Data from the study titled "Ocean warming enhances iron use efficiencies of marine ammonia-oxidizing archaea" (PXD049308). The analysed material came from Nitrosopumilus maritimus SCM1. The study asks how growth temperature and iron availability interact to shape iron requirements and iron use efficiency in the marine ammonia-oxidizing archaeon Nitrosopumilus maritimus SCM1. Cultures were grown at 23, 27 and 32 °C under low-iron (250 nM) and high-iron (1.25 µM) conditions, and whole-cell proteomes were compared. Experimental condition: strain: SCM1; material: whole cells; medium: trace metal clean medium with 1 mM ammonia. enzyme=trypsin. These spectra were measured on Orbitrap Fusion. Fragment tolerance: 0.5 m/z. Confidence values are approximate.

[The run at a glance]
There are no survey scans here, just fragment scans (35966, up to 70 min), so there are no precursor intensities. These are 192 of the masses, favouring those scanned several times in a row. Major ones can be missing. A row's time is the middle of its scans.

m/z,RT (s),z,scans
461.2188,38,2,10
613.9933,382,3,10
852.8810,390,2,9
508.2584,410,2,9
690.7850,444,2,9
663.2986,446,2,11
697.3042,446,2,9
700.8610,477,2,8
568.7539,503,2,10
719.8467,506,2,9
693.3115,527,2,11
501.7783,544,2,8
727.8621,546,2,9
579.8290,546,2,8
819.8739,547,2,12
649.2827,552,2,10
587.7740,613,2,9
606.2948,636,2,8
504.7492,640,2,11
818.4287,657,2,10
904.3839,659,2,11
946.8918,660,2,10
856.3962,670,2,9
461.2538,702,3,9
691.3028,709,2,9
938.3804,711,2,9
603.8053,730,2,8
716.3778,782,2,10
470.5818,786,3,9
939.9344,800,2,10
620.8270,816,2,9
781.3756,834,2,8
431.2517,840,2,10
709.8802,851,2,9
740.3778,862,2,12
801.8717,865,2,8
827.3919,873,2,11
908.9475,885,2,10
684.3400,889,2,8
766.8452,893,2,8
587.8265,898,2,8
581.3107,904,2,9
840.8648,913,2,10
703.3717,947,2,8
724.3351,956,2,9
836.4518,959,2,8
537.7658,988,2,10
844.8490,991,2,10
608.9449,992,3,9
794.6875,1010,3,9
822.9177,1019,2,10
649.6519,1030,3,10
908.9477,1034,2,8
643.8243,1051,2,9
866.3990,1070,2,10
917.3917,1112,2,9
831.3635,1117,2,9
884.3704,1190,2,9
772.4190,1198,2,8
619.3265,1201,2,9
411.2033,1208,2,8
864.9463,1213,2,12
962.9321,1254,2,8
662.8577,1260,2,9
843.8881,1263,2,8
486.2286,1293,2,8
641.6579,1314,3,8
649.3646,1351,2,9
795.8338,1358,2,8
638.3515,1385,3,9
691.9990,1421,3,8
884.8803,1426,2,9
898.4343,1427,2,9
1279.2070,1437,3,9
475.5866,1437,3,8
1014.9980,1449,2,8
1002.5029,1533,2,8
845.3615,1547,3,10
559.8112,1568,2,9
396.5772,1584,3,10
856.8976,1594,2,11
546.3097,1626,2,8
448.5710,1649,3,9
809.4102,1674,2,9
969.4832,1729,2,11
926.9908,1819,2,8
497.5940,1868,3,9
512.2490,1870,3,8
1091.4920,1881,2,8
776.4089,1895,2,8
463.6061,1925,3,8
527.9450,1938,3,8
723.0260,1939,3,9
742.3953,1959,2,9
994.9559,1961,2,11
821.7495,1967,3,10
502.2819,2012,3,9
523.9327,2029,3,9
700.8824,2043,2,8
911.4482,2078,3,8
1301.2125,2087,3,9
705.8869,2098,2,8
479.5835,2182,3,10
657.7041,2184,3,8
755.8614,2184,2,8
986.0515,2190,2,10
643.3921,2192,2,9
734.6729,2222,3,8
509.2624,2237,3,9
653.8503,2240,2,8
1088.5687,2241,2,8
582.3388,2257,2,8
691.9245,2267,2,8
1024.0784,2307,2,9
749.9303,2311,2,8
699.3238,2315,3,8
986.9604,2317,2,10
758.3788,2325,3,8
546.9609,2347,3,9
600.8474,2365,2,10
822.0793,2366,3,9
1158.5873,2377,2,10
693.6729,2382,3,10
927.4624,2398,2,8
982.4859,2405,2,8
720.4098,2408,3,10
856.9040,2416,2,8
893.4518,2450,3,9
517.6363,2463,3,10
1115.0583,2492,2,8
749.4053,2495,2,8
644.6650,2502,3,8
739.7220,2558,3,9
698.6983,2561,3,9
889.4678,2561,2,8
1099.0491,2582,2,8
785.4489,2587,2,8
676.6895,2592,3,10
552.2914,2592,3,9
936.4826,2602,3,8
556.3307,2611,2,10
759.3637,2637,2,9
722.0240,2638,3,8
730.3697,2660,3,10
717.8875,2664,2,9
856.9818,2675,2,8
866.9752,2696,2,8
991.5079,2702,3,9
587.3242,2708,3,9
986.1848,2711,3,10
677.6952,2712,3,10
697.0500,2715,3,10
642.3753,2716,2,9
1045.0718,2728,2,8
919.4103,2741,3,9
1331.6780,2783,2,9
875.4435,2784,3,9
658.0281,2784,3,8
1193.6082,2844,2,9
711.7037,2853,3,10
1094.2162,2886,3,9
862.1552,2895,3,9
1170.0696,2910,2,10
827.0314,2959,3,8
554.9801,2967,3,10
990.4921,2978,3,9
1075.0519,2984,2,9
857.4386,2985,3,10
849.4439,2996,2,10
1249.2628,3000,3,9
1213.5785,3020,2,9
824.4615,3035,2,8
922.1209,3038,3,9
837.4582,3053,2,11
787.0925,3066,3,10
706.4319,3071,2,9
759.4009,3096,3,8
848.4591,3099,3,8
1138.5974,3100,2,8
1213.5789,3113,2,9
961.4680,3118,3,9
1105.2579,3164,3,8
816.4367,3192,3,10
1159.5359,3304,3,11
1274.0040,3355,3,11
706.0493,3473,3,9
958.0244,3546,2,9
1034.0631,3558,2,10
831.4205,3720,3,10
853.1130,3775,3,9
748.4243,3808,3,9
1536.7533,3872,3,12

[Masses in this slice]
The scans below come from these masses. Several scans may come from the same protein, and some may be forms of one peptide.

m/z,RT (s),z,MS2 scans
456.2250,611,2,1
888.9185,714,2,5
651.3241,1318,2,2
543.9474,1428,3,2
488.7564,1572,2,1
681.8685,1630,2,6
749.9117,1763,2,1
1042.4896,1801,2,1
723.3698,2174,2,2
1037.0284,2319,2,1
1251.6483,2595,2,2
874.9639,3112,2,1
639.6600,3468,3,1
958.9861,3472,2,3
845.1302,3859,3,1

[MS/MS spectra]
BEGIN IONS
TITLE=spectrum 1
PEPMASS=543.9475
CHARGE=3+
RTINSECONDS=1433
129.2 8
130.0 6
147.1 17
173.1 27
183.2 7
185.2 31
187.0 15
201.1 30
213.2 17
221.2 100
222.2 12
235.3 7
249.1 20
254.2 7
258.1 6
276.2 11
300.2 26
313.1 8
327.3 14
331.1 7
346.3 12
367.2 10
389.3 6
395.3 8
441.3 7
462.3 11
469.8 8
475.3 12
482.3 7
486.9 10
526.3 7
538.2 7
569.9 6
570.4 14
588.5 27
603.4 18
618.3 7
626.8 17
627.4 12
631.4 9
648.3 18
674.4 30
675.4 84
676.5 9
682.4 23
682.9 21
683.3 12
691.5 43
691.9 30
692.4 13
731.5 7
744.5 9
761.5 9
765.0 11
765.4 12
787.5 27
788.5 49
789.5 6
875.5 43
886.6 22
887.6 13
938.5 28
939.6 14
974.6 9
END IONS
Peptide call: TFENSIGHLNQLEK
Probability correct: 99%
Not ruled out: -
From: FAD-dependent pyridine nucleotide-disulphide oxidoreductase (Nmar_1785, A9A3Y1)
Ion assignments:
m/z 221.2: a2
m/z 691.5: y12 2+
m/z 674.4: b6-H2O
m/z 938.5: y8
m/z 682.4: y12-H2O 2+
m/z 886.6: b8
m/z 249.1: b2
m/z 626.8: y11 2+
m/z 147.1: y1
m/z 939.6: y8 M+1
m/z 887.6: b8 M+1
m/z 765.0: y13 2+
m/z 276.2: y2
m/z 631.4: y5
m/z 744.5: y6
m/z 469.8: y8 2+
m/z 538.2: prec-H2O 3+
m/z 526.3: y9 2+
m/z 731.5: b7-H2O
m/z 441.3: y7 2+
m/z 258.1: y2-H2O
m/z 389.3: y3
m/z 569.9: y10 2+

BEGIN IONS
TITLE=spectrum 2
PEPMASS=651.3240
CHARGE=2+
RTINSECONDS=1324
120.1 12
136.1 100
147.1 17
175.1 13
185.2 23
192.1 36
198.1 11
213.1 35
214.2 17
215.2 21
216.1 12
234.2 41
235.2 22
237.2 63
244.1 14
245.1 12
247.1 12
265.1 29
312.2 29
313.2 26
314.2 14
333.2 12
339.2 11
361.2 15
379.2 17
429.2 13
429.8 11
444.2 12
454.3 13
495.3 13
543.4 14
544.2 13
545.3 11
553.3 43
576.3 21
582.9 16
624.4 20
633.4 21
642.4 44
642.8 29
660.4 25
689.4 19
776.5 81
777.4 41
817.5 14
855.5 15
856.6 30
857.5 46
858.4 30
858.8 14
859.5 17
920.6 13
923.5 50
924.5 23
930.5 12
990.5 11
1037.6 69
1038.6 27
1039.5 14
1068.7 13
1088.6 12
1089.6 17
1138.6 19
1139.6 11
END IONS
Peptide call: YTNFSLNEVSK
Probability correct: 99%
Not ruled out: -
From: DNA polymerase (Nmar_0948, A9A2D3)
Ion assignments:
m/z 776.5: y7
m/z 1037.6: y9
m/z 237.2: a2
m/z 923.5: y8
m/z 642.4: prec-H2O 2+
m/z 234.2: y2
m/z 777.4: y7 M+1
m/z 265.1: b2
m/z 1038.6: y9 M+1
m/z 924.5: y8 M+1
m/z 576.3: y5
m/z 1138.6: y10
m/z 689.4: y6
m/z 379.2: b3
m/z 147.1: y1
m/z 361.2: b3-H2O
m/z 1068.7: b9
m/z 247.1: b2-H2O
m/z 120.1: F immonium
m/z 333.2: y3
m/z 1139.6: y10 M+1

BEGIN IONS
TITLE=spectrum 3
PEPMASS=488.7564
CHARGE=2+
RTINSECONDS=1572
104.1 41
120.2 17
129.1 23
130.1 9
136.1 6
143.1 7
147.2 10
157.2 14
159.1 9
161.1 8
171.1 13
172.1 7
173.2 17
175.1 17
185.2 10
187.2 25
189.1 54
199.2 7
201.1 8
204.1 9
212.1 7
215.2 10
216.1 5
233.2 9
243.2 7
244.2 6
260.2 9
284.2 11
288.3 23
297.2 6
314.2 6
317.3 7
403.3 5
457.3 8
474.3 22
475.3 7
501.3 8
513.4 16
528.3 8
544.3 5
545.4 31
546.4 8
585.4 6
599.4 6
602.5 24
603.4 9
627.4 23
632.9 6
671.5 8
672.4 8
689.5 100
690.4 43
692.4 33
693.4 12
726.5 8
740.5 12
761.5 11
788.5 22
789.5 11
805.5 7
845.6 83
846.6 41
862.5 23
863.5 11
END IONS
Peptide call: MGVSQWIR
Probability correct: 99%
Not ruled out: -
From: DNA polymerase (Nmar_0948, A9A2D3)
Ion assignments:
m/z 689.5: y5
m/z 845.6: y7
m/z 189.1: b2
m/z 690.4: y5 M+1
m/z 846.6: y7 M+1
m/z 602.5: y4
m/z 288.3: b3 or y2
m/z 474.3: y3
m/z 788.5: y6
m/z 175.1: y1
m/z 157.2: y1-H2O
m/z 171.1: b2-H2O
m/z 789.5: y6 M+1
m/z 159.1: W immonium
m/z 603.4: y4 M+1
m/z 260.2: a3
m/z 457.3: y3-NH3
m/z 672.4: y5-NH3 or b6-NH3
m/z 161.1: a2
m/z 585.4: y4-NH3

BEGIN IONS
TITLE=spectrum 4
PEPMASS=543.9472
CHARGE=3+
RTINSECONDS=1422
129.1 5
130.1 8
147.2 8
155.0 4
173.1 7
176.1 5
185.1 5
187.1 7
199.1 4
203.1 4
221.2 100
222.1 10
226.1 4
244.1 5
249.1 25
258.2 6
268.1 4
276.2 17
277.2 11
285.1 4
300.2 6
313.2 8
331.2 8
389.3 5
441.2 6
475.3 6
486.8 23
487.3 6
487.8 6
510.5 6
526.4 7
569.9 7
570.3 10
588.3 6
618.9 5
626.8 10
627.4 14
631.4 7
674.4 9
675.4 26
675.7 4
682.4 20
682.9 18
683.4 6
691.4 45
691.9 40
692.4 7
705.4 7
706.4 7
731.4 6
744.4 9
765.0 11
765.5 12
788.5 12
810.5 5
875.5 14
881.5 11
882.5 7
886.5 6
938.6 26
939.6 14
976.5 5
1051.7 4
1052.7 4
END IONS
The same precursor as scan 1 and at about the same time. Shared peaks include that scan's y6, y7 2+, y8, y9 2+, y10 2+, y11 2+, y12 2+ and y13 2+.
Peptide call: TFENSIGHLNQLEK
Probability correct: 99%
Not ruled out: -
From: FAD-dependent pyridine nucleotide-disulphide oxidoreductase (Nmar_1785, A9A3Y1)
Ion assignments:
m/z 221.2: a2
m/z 691.4: y12 2+
m/z 938.6: y8
m/z 675.4: b6-NH3
m/z 249.1: b2
m/z 682.4: y12-H2O 2+
m/z 276.2: y2
m/z 939.6: y8 M+1
m/z 765.0: y13 2+
m/z 881.5: y7
m/z 626.8: y11 2+
m/z 570.3: y10 2+
m/z 674.4: b6-H2O
m/z 744.4: y6
m/z 147.2: y1
m/z 130.1: y1-NH3
m/z 631.4: y5
m/z 526.4: y9 2+
m/z 882.5: y7 M+1
m/z 441.2: y7 2+
m/z 258.2: y2-H2O
m/z 475.3: b4-NH3
m/z 731.4: b7-H2O
m/z 886.5: b8
m/z 129.1: y1-H2O
m/z 389.3: y3
m/z 1051.7: y9

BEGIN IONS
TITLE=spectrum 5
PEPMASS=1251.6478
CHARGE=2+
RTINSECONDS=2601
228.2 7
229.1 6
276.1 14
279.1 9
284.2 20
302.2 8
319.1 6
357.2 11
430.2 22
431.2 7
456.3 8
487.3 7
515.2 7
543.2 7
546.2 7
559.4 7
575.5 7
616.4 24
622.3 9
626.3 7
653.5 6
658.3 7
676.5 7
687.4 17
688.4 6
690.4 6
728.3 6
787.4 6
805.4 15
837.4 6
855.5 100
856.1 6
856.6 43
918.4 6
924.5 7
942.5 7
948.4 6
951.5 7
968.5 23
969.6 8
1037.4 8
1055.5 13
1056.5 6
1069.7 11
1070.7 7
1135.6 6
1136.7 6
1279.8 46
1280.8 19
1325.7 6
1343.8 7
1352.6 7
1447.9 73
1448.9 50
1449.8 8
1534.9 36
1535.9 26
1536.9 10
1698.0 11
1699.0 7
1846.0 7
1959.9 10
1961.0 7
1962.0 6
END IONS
Peptide call: DSVQIDFYSPAPITLPAAGPEVSK
Probability correct: 99%
Not ruled out: -
From: FAD-dependent pyridine nucleotide-disulphide oxidoreductase (Nmar_1785, A9A3Y1)
Ion assignments:
m/z 855.5: y9
m/z 1447.9: y15
m/z 1448.9: y15 M+1
m/z 1279.8: y13
m/z 1534.9: y16
m/z 1535.9: y16 M+1
m/z 616.4: y6
m/z 968.5: b8 or y10
m/z 430.2: b4
m/z 284.2: b3-H2O
m/z 1280.8: y13 M+1
m/z 687.4: y7
m/z 805.4: b7
m/z 1055.5: b9
m/z 1698.0: y17
m/z 1069.7: y11
m/z 1959.9: y19
m/z 1037.4: b9-H2O
m/z 302.2: b3
m/z 658.3: b6
m/z 1070.7: y11 M+1
m/z 515.2: a5
m/z 559.4: y5
m/z 1699.0: y17 M+1
m/z 1961.0: y19 M+1
m/z 951.5: b8-NH3
m/z 431.2: b4 M+1
m/z 543.2: b5
m/z 688.4: y7 M+1
m/z 1135.6: b10-NH3
m/z 1056.5: b9 M+1
m/z 837.4: y9-H2O
m/z 787.4: b7-H2O

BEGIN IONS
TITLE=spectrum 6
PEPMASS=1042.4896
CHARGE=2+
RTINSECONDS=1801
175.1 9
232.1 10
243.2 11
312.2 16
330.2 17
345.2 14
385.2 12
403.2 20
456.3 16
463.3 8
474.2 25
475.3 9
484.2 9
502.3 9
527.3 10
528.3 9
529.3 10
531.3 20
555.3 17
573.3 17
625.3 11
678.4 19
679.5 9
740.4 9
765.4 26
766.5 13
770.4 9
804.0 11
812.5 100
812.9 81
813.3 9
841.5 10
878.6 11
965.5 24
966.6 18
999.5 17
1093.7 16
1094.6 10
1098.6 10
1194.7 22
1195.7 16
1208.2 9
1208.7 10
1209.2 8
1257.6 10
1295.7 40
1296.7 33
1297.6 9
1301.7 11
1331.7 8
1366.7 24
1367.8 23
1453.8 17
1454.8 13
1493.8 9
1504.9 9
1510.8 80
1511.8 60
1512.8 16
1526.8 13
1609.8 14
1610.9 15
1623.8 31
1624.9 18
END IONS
Peptide call: IESMPPSMLVSATYDNNSK
Probability correct: 90%
Not ruled out: -
From: DNA polymerase (Nmar_0948, A9A2D3)
Ion assignments:
m/z 812.5: y15 2+
m/z 1623.8: y15
m/z 1624.9: y15 M+1
m/z 330.2: b3
m/z 999.5: y9
m/z 312.2: b3-H2O
m/z 1526.8: y14
m/z 243.2: b2
m/z 1098.6: y10
m/z 841.5: y7
m/z 740.4: y6

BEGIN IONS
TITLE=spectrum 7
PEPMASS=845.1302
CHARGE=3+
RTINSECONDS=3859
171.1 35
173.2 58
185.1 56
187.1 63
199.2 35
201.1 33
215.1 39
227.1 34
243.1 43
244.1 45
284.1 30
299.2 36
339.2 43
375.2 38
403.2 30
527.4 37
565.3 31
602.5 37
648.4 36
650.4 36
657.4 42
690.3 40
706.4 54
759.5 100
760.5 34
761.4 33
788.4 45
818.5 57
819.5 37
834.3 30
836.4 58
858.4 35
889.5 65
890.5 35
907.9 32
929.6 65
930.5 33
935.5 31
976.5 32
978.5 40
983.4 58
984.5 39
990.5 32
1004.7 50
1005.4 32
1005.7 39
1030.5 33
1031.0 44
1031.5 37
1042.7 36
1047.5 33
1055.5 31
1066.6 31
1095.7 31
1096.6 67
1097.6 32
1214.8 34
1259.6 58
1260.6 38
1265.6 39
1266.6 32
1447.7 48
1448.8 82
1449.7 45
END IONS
Peptide call: LIFENGEAEFDLLLAVPPHIAPK
Probability correct: 90%
Not ruled out: -
From: FAD-dependent pyridine nucleotide-disulphide oxidoreductase (Nmar_1785, A9A3Y1)
Ion assignments:
m/z 759.5: y7
m/z 929.6: y9
m/z 244.1: y2
m/z 690.3: b12 2+
m/z 1265.6: b11
m/z 1042.7: y10
m/z 199.2: a2
m/z 858.4: y8
m/z 760.5: y7 M+1
m/z 227.1: b2
m/z 1266.6: b11 M+1
m/z 565.3: y5

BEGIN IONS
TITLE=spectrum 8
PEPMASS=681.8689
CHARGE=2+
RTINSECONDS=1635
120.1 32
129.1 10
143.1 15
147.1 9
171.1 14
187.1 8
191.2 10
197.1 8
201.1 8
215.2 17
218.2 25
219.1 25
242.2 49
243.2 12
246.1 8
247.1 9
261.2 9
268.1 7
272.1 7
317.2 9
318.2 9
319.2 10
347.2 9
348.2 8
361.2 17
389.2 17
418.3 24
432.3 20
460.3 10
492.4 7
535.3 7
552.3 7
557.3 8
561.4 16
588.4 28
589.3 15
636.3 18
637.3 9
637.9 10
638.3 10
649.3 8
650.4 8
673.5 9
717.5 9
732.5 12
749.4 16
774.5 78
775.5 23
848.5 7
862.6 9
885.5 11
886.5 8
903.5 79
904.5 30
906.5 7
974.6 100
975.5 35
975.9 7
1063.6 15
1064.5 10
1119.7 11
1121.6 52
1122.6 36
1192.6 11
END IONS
Peptide call: AGIFAEGEGITVAK
Probability correct: 99%
Not ruled out: -
From: FAD-dependent pyridine nucleotide-disulphide oxidoreductase (Nmar_1785, A9A3Y1)
Ion assignments:
m/z 974.6: y10
m/z 903.5: y9
m/z 774.5: y8
m/z 1121.6: y11
m/z 242.2: b3
m/z 1122.6: y11 M+1
m/z 975.5: y10 M+1
m/z 120.1: F immonium
m/z 904.5: y9 M+1
m/z 588.4: y6
m/z 218.2: y2
m/z 418.3: y4
m/z 775.5: y8 M+1
m/z 432.3: a5
m/z 361.2: a4
m/z 389.2: b4
m/z 561.4: a6 or y11 2+
m/z 589.3: b6
m/z 885.5: y9-H2O
m/z 129.1: b2
m/z 460.3: b5
m/z 717.5: y7
m/z 317.2: y3
m/z 147.1: y1
m/z 201.1: y2-NH3
m/z 552.3: y11-H2O 2+

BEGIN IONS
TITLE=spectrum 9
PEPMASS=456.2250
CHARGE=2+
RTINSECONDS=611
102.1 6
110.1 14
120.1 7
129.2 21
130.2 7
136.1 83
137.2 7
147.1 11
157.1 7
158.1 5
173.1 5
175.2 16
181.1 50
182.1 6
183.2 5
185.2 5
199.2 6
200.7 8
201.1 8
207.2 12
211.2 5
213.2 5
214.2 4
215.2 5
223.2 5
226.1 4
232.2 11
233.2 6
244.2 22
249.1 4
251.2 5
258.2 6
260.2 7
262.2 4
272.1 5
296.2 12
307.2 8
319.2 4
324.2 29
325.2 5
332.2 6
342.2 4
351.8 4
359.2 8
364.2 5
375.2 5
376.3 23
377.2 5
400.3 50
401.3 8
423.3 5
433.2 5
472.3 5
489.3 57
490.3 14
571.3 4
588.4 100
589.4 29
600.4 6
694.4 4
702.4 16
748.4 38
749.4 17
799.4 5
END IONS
Peptide call: YC[+57.0215]VLSNR
Probability correct: 99%
Not ruled out: -
From: DNA polymerase (Nmar_0948, A9A2D3)
Ion assignments:
m/z 588.4: y5
m/z 489.3: y4
m/z 748.4: y6
m/z 589.4: y5 M+1
m/z 324.2: b2
m/z 376.3: y3
m/z 749.4: y6 M+1
m/z 175.2: y1
m/z 490.3: y4 M+1
m/z 296.2: a2
m/z 359.2: y3-NH3
m/z 157.1: y1-H2O
m/z 423.3: b3
m/z 377.2: y3 M+1
m/z 272.1: y2-NH3
m/z 472.3: y4-NH3
m/z 571.3: y5-NH3

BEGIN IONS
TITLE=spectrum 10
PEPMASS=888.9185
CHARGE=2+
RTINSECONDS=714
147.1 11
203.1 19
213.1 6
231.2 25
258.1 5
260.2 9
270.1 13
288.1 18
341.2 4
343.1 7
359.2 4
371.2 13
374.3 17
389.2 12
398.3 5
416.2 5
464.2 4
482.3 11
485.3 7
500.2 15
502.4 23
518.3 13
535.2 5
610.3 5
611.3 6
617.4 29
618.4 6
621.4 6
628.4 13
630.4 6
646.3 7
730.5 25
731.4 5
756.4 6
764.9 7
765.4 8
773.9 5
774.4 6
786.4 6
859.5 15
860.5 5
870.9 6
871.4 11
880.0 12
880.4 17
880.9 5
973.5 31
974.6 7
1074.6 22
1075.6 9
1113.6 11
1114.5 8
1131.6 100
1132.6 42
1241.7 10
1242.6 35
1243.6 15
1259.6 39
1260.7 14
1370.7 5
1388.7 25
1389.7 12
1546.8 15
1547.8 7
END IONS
Peptide call: TEGTEQGTNELDQNIK
Probability correct: 99%
Not ruled out: -
From: DNA polymerase (Nmar_0948, A9A2D3)
Ion assignments:
m/z 1131.6: y10
m/z 1132.6: y10 M+1
m/z 1259.6: y11
m/z 1242.6: y11-NH3
m/z 973.5: y8
m/z 617.4: y5
m/z 1388.7: y12
m/z 730.5: y6
m/z 231.2: b2
m/z 502.4: y4
m/z 1074.6: y9
m/z 203.1: a2
m/z 288.1: b3
m/z 374.3: y3
m/z 859.5: y7
m/z 1243.6: y11-NH3 M+1
m/z 500.2: b5-H2O
m/z 1546.8: y14
m/z 1260.7: y11 M+1
m/z 628.4: b6-H2O
m/z 270.1: b3-H2O
m/z 518.3: b5
m/z 371.2: b4-H2O
m/z 389.2: b4
m/z 880.0: prec-H2O 2+
m/z 1389.7: y12 M+1
m/z 1113.6: y10-H2O
m/z 147.1: y1
m/z 1241.7: y11-H2O
m/z 260.2: y2 or a3
m/z 1075.6: y9 M+1
m/z 485.3: y4-NH3
m/z 1547.8: y14 M+1
m/z 646.3: b6
m/z 974.6: y8 M+1
m/z 764.9: y14-H2O 2+
m/z 630.4: y11 2+
m/z 621.4: y11-H2O 2+
m/z 213.1: b2-H2O
m/z 786.4: b8-H2O
m/z 860.5: y7 M+1
m/z 731.4: y6 M+1
m/z 773.9: y14 2+
m/z 1370.7: y12-H2O

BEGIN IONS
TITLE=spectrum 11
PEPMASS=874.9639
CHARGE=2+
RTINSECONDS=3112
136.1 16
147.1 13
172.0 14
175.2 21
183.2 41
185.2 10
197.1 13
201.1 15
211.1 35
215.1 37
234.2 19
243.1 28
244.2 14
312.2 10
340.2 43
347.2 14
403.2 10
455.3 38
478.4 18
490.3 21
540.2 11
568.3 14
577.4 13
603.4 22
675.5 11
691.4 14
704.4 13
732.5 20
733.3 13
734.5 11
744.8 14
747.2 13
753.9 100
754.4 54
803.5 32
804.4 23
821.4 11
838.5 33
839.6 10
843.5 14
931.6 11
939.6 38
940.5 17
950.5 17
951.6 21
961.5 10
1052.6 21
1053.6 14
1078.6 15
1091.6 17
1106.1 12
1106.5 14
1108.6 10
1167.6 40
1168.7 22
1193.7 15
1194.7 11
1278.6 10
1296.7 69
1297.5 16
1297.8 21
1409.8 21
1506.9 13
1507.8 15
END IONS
Peptide call: EIPLEDLTFNVMLSK
Probability correct: 99%
Not ruled out: -
From: DNA polymerase (Nmar_0948, A9A2D3)
Ion assignments:
m/z 753.9: y13 2+
m/z 1296.7: y11
m/z 340.2: b3
m/z 1167.6: y10
m/z 939.6: y8
m/z 215.1: a2
m/z 838.5: y7
m/z 243.1: b2
m/z 1168.7: y10 M+1
m/z 1052.6: y9
m/z 1409.8: y12
m/z 234.2: y2
m/z 478.4: y4
m/z 940.5: y8 M+1
m/z 1507.8: y13 M+1
m/z 1053.6: y9 M+1
m/z 347.2: y3
m/z 691.4: y6
m/z 147.1: y1
m/z 1506.9: y13
m/z 577.4: y5
m/z 312.2: a3
m/z 839.6: y7 M+1

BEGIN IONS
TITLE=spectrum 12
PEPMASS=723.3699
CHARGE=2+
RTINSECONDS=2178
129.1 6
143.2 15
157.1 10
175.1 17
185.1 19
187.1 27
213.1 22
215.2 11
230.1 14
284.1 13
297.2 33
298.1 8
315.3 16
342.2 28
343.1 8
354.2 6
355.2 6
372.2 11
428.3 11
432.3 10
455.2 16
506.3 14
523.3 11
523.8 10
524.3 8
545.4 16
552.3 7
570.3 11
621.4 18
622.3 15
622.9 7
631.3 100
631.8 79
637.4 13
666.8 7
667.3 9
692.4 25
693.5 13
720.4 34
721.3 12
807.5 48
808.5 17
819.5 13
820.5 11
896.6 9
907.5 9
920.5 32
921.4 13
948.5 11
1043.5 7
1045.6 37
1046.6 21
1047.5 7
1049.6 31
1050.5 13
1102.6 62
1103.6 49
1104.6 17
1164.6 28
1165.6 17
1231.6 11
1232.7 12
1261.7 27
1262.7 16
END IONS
Peptide call: LAPDELDFLQER
Probability correct: 99%
Not ruled out: -
From: DNA polymerase (Nmar_0948, A9A2D3)
Ion assignments:
m/z 631.3: y10 2+
m/z 807.5: y6
m/z 920.5: y7
m/z 1049.6: y8
m/z 1164.6: y9
m/z 1261.7: y10
m/z 692.4: y5
m/z 185.1: b2
m/z 621.4: b6-H2O
m/z 175.1: y1
m/z 1165.6: y9 M+1
m/z 808.5: y6 M+1
m/z 1262.7: y10 M+1
m/z 545.4: y4
m/z 1050.5: y8 M+1
m/z 921.4: y7 M+1
m/z 693.5: y5 M+1
m/z 157.1: a2 or y1-H2O
m/z 432.3: y3
m/z 666.8: y11 2+

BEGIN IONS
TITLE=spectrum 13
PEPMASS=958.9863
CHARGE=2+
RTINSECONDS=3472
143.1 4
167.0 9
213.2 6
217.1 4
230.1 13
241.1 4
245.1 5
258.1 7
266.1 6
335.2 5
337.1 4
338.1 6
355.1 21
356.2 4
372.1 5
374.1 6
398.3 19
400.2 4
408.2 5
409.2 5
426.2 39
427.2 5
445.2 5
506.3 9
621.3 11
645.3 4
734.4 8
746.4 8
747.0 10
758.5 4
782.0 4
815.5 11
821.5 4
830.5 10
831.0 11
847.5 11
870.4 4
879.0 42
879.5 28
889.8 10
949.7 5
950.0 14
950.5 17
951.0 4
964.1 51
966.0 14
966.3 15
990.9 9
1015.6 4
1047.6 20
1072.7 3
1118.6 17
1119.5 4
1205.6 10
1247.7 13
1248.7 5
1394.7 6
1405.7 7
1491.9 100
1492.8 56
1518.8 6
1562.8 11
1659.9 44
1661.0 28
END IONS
Peptide call: C[+57.0215]PPAPFEASLLIDSMLR
Probability correct: 99%
Not ruled out: -
From: FAD-dependent pyridine nucleotide-disulphide oxidoreductase (Nmar_1785, A9A3Y1)
Ion assignments:
m/z 1491.9: y13
m/z 1492.8: y13 M+1
m/z 1659.9: y15
m/z 879.0: y16 2+
m/z 426.2: b4
m/z 1661.0: y15 M+1
m/z 355.1: b3
m/z 1047.6: y9
m/z 398.3: a4
m/z 1118.6: y10
m/z 950.0: prec-H2O 2+
m/z 230.1: a2
m/z 1247.7: y11
m/z 621.3: y5
m/z 1562.8: y14
m/z 847.5: y7
m/z 830.5: y7-NH3 or y15 2+
m/z 506.3: y4
m/z 746.4: y13 2+
m/z 734.4: y6
m/z 258.1: b2
m/z 338.1: b3-NH3
m/z 1394.7: y12
m/z 408.2: b4-H2O
m/z 427.2: b4 M+1
m/z 1248.7: y11 M+1
m/z 241.1: b2-NH3
m/z 870.4: b8
m/z 821.5: y15-H2O 2+
m/z 356.2: b3 M+1
m/z 1119.5: y10 M+1
m/z 782.0: y14 2+
m/z 337.1: b3-H2O

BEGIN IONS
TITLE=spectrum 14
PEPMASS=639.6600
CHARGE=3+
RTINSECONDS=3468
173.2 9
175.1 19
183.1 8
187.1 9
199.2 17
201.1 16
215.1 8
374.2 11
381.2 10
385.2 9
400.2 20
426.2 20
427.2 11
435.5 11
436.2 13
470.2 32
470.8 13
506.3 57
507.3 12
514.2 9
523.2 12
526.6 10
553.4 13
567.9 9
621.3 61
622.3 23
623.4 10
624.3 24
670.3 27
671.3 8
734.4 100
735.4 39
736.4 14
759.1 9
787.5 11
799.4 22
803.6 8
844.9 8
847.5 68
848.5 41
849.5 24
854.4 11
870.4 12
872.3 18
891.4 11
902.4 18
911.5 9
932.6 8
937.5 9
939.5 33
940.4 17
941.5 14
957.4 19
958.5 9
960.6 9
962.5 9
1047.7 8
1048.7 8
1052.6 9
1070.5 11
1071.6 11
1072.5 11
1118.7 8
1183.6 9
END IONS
Same neutral mass as scan 13, in a different charge state and at about the same time. Recurring here: scan 13's b4, b8, y4, y5, y6, y7, y9 and y10.
Peptide call: C[+57.0215]PPAPFEASLLIDSMLR
Probability correct: 99%
Not ruled out: -
From: FAD-dependent pyridine nucleotide-disulphide oxidoreductase (Nmar_1785, A9A3Y1)
Ion assignments:
m/z 734.4: y6
m/z 847.5: y7
m/z 621.3: y5
m/z 506.3: y4
m/z 848.5: y7 M+1
m/z 735.4: y6 M+1
m/z 470.2: b9-H2O 2+
m/z 670.3: b6
m/z 624.3: y11 2+
m/z 622.3: y5 M+1
m/z 799.4: b7
m/z 426.2: b4
m/z 175.1: y1
m/z 957.4: b9
m/z 872.3: b16 2+
m/z 436.2: b8 2+
m/z 870.4: b8
m/z 507.3: y4 M+1
m/z 523.2: b5
m/z 1070.5: b10
m/z 958.5: b9 M+1
m/z 960.6: y8
m/z 1183.6: b11
m/z 671.3: b6 M+1
m/z 1118.7: y10
m/z 1047.7: y9

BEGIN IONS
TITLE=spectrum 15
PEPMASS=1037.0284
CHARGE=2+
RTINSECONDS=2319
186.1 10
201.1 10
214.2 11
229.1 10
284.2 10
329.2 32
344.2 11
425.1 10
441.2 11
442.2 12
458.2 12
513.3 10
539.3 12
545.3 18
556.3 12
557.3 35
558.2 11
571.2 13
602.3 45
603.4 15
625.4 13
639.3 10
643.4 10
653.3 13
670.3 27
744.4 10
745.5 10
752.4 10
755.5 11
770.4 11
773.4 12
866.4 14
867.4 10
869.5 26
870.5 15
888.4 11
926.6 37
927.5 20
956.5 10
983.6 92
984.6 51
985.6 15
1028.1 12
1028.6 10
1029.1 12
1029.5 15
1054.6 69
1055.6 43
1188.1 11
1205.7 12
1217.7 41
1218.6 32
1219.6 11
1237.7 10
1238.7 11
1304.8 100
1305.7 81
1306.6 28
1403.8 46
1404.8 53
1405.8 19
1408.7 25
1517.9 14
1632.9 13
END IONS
Peptide call: VNDLDIVSYAGGPGLGPC[+57.0215]LR
Probability correct: 99%
Not ruled out: -
From: tRNA N6-adenosine threonylcarbamoyltransferase (kae1, A9A4X5)
Ion assignments:
m/z 1304.8: y13
m/z 983.6: y10
m/z 1305.7: y13 M+1
m/z 1054.6: y11
m/z 984.6: y10 M+1
m/z 1403.8: y14
m/z 602.3: y5
m/z 1055.6: y11 M+1
m/z 1217.7: y12
m/z 926.6: y9
m/z 557.3: b5
m/z 1218.6: y12 M+1
m/z 329.2: b3
m/z 670.3: b6
m/z 869.5: y8
m/z 927.5: y9 M+1
m/z 545.3: y4
m/z 870.5: y8 M+1
m/z 603.4: y5 M+1
m/z 653.3: b6-NH3
m/z 442.2: b4
m/z 539.3: b5-H2O
m/z 1028.1: prec-H2O 2+
m/z 558.2: b5 M+1
m/z 755.5: y7-NH3
m/z 214.2: b2
m/z 752.4: b7-NH3
m/z 186.1: a2

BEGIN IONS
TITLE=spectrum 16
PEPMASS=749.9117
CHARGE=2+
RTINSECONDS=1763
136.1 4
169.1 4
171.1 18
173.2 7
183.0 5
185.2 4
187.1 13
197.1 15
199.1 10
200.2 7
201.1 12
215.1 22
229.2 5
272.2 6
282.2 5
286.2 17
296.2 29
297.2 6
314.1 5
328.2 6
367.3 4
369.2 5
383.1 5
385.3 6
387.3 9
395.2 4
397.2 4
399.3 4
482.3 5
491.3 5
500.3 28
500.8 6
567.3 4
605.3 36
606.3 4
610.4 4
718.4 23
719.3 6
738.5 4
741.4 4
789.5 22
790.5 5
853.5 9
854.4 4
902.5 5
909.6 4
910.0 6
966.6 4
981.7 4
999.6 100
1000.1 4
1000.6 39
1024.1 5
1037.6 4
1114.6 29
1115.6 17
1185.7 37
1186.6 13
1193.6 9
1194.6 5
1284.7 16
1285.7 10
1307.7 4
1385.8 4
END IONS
Peptide call: ITVADPLAIGGTAGDK
Probability correct: 99%
Not ruled out: -
From: DNA polymerase (Nmar_0948, A9A2D3)
Ion assignments:
m/z 999.6: y11
m/z 1185.7: y13
m/z 605.3: y7
m/z 1114.6: y12
m/z 296.2: b3-H2O
m/z 500.3: b5
m/z 718.4: y8
m/z 215.1: b2
m/z 789.5: y9
m/z 1115.6: y12 M+1
m/z 286.2: a3
m/z 1284.7: y14
m/z 197.1: b2-H2O
m/z 1186.6: y13 M+1
m/z 187.1: a2
m/z 1285.7: y14 M+1
m/z 385.3: b4
m/z 719.3: y8 M+1
m/z 314.1: b3
m/z 491.3: y5
m/z 902.5: y10
m/z 790.5: y9 M+1
m/z 482.3: b5-H2O
m/z 606.3: y7 M+1
m/z 367.3: b4-H2O
m/z 981.7: y11-H2O
m/z 1385.8: y15
m/z 395.2: y9 2+

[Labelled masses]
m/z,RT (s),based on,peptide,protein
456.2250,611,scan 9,YC[+57.0215]VLSNR,DNA polymerase (A9A2D3)
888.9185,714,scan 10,TEGTEQGTNELDQNIK,DNA polymerase (A9A2D3)
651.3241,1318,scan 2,YTNFSLNEVSK,DNA polymerase (A9A2D3)
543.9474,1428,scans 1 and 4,TFENSIGHLNQLEK,FAD-dependent pyridine nucleotide-disulphide oxidoreductase (A9A3Y1)
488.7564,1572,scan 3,MGVSQWIR,DNA polymerase (A9A2D3)
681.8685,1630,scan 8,AGIFAEGEGITVAK,FAD-dependent pyridine nucleotide-disulphide oxidoreductase (A9A3Y1)
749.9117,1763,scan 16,ITVADPLAIGGTAGDK,DNA polymerase (A9A2D3)
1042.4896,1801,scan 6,IESMPPSMLVSATYDNNSK,DNA polymerase (A9A2D3)
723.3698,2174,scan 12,LAPDELDFLQER,DNA polymerase (A9A2D3)
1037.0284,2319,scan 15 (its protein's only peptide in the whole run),VNDLDIVSYAGGPGLGPC[+57.0215]LR,kae1 (rests on one peptide)
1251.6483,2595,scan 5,DSVQIDFYSPAPITLPAAGPEVSK,FAD-dependent pyridine nucleotide-disulphide oxidoreductase (A9A3Y1)
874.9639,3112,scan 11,EIPLEDLTFNVMLSK,DNA polymerase (A9A2D3)
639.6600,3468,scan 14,C[+57.0215]PPAPFEASLLIDSMLR,FAD-dependent pyridine nucleotide-disulphide oxidoreductase (A9A3Y1)
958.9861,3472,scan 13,C[+57.0215]PPAPFEASLLIDSMLR,FAD-dependent pyridine nucleotide-disulphide oxidoreductase (A9A3Y1)
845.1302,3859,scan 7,LIFENGEAEFDLLLAVPPHIAPK,FAD-dependent pyridine nucleotide-disulphide oxidoreductase (A9A3Y1)

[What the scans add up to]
- Scans 1, 4, 5, 7, 8, 13 and 14: 5 peptides of FAD-dependent pyridine nucleotide-disulphide oxidoreductase (Nmar_1785, A9A3Y1). These scans cover residues 58-71, 158-174, 180-203, 230-252 and 299-312 of its 382 residues.
- Scans 2, 3, 6, 9, 10, 11, 12 and 16: 8 peptides of DNA polymerase (Nmar_0948, A9A2D3). These scans cover residues 11-29, 60-71, 96-111, 246-261, 351-361, 426-433, 666-672 and 743-757 of its 852 residues.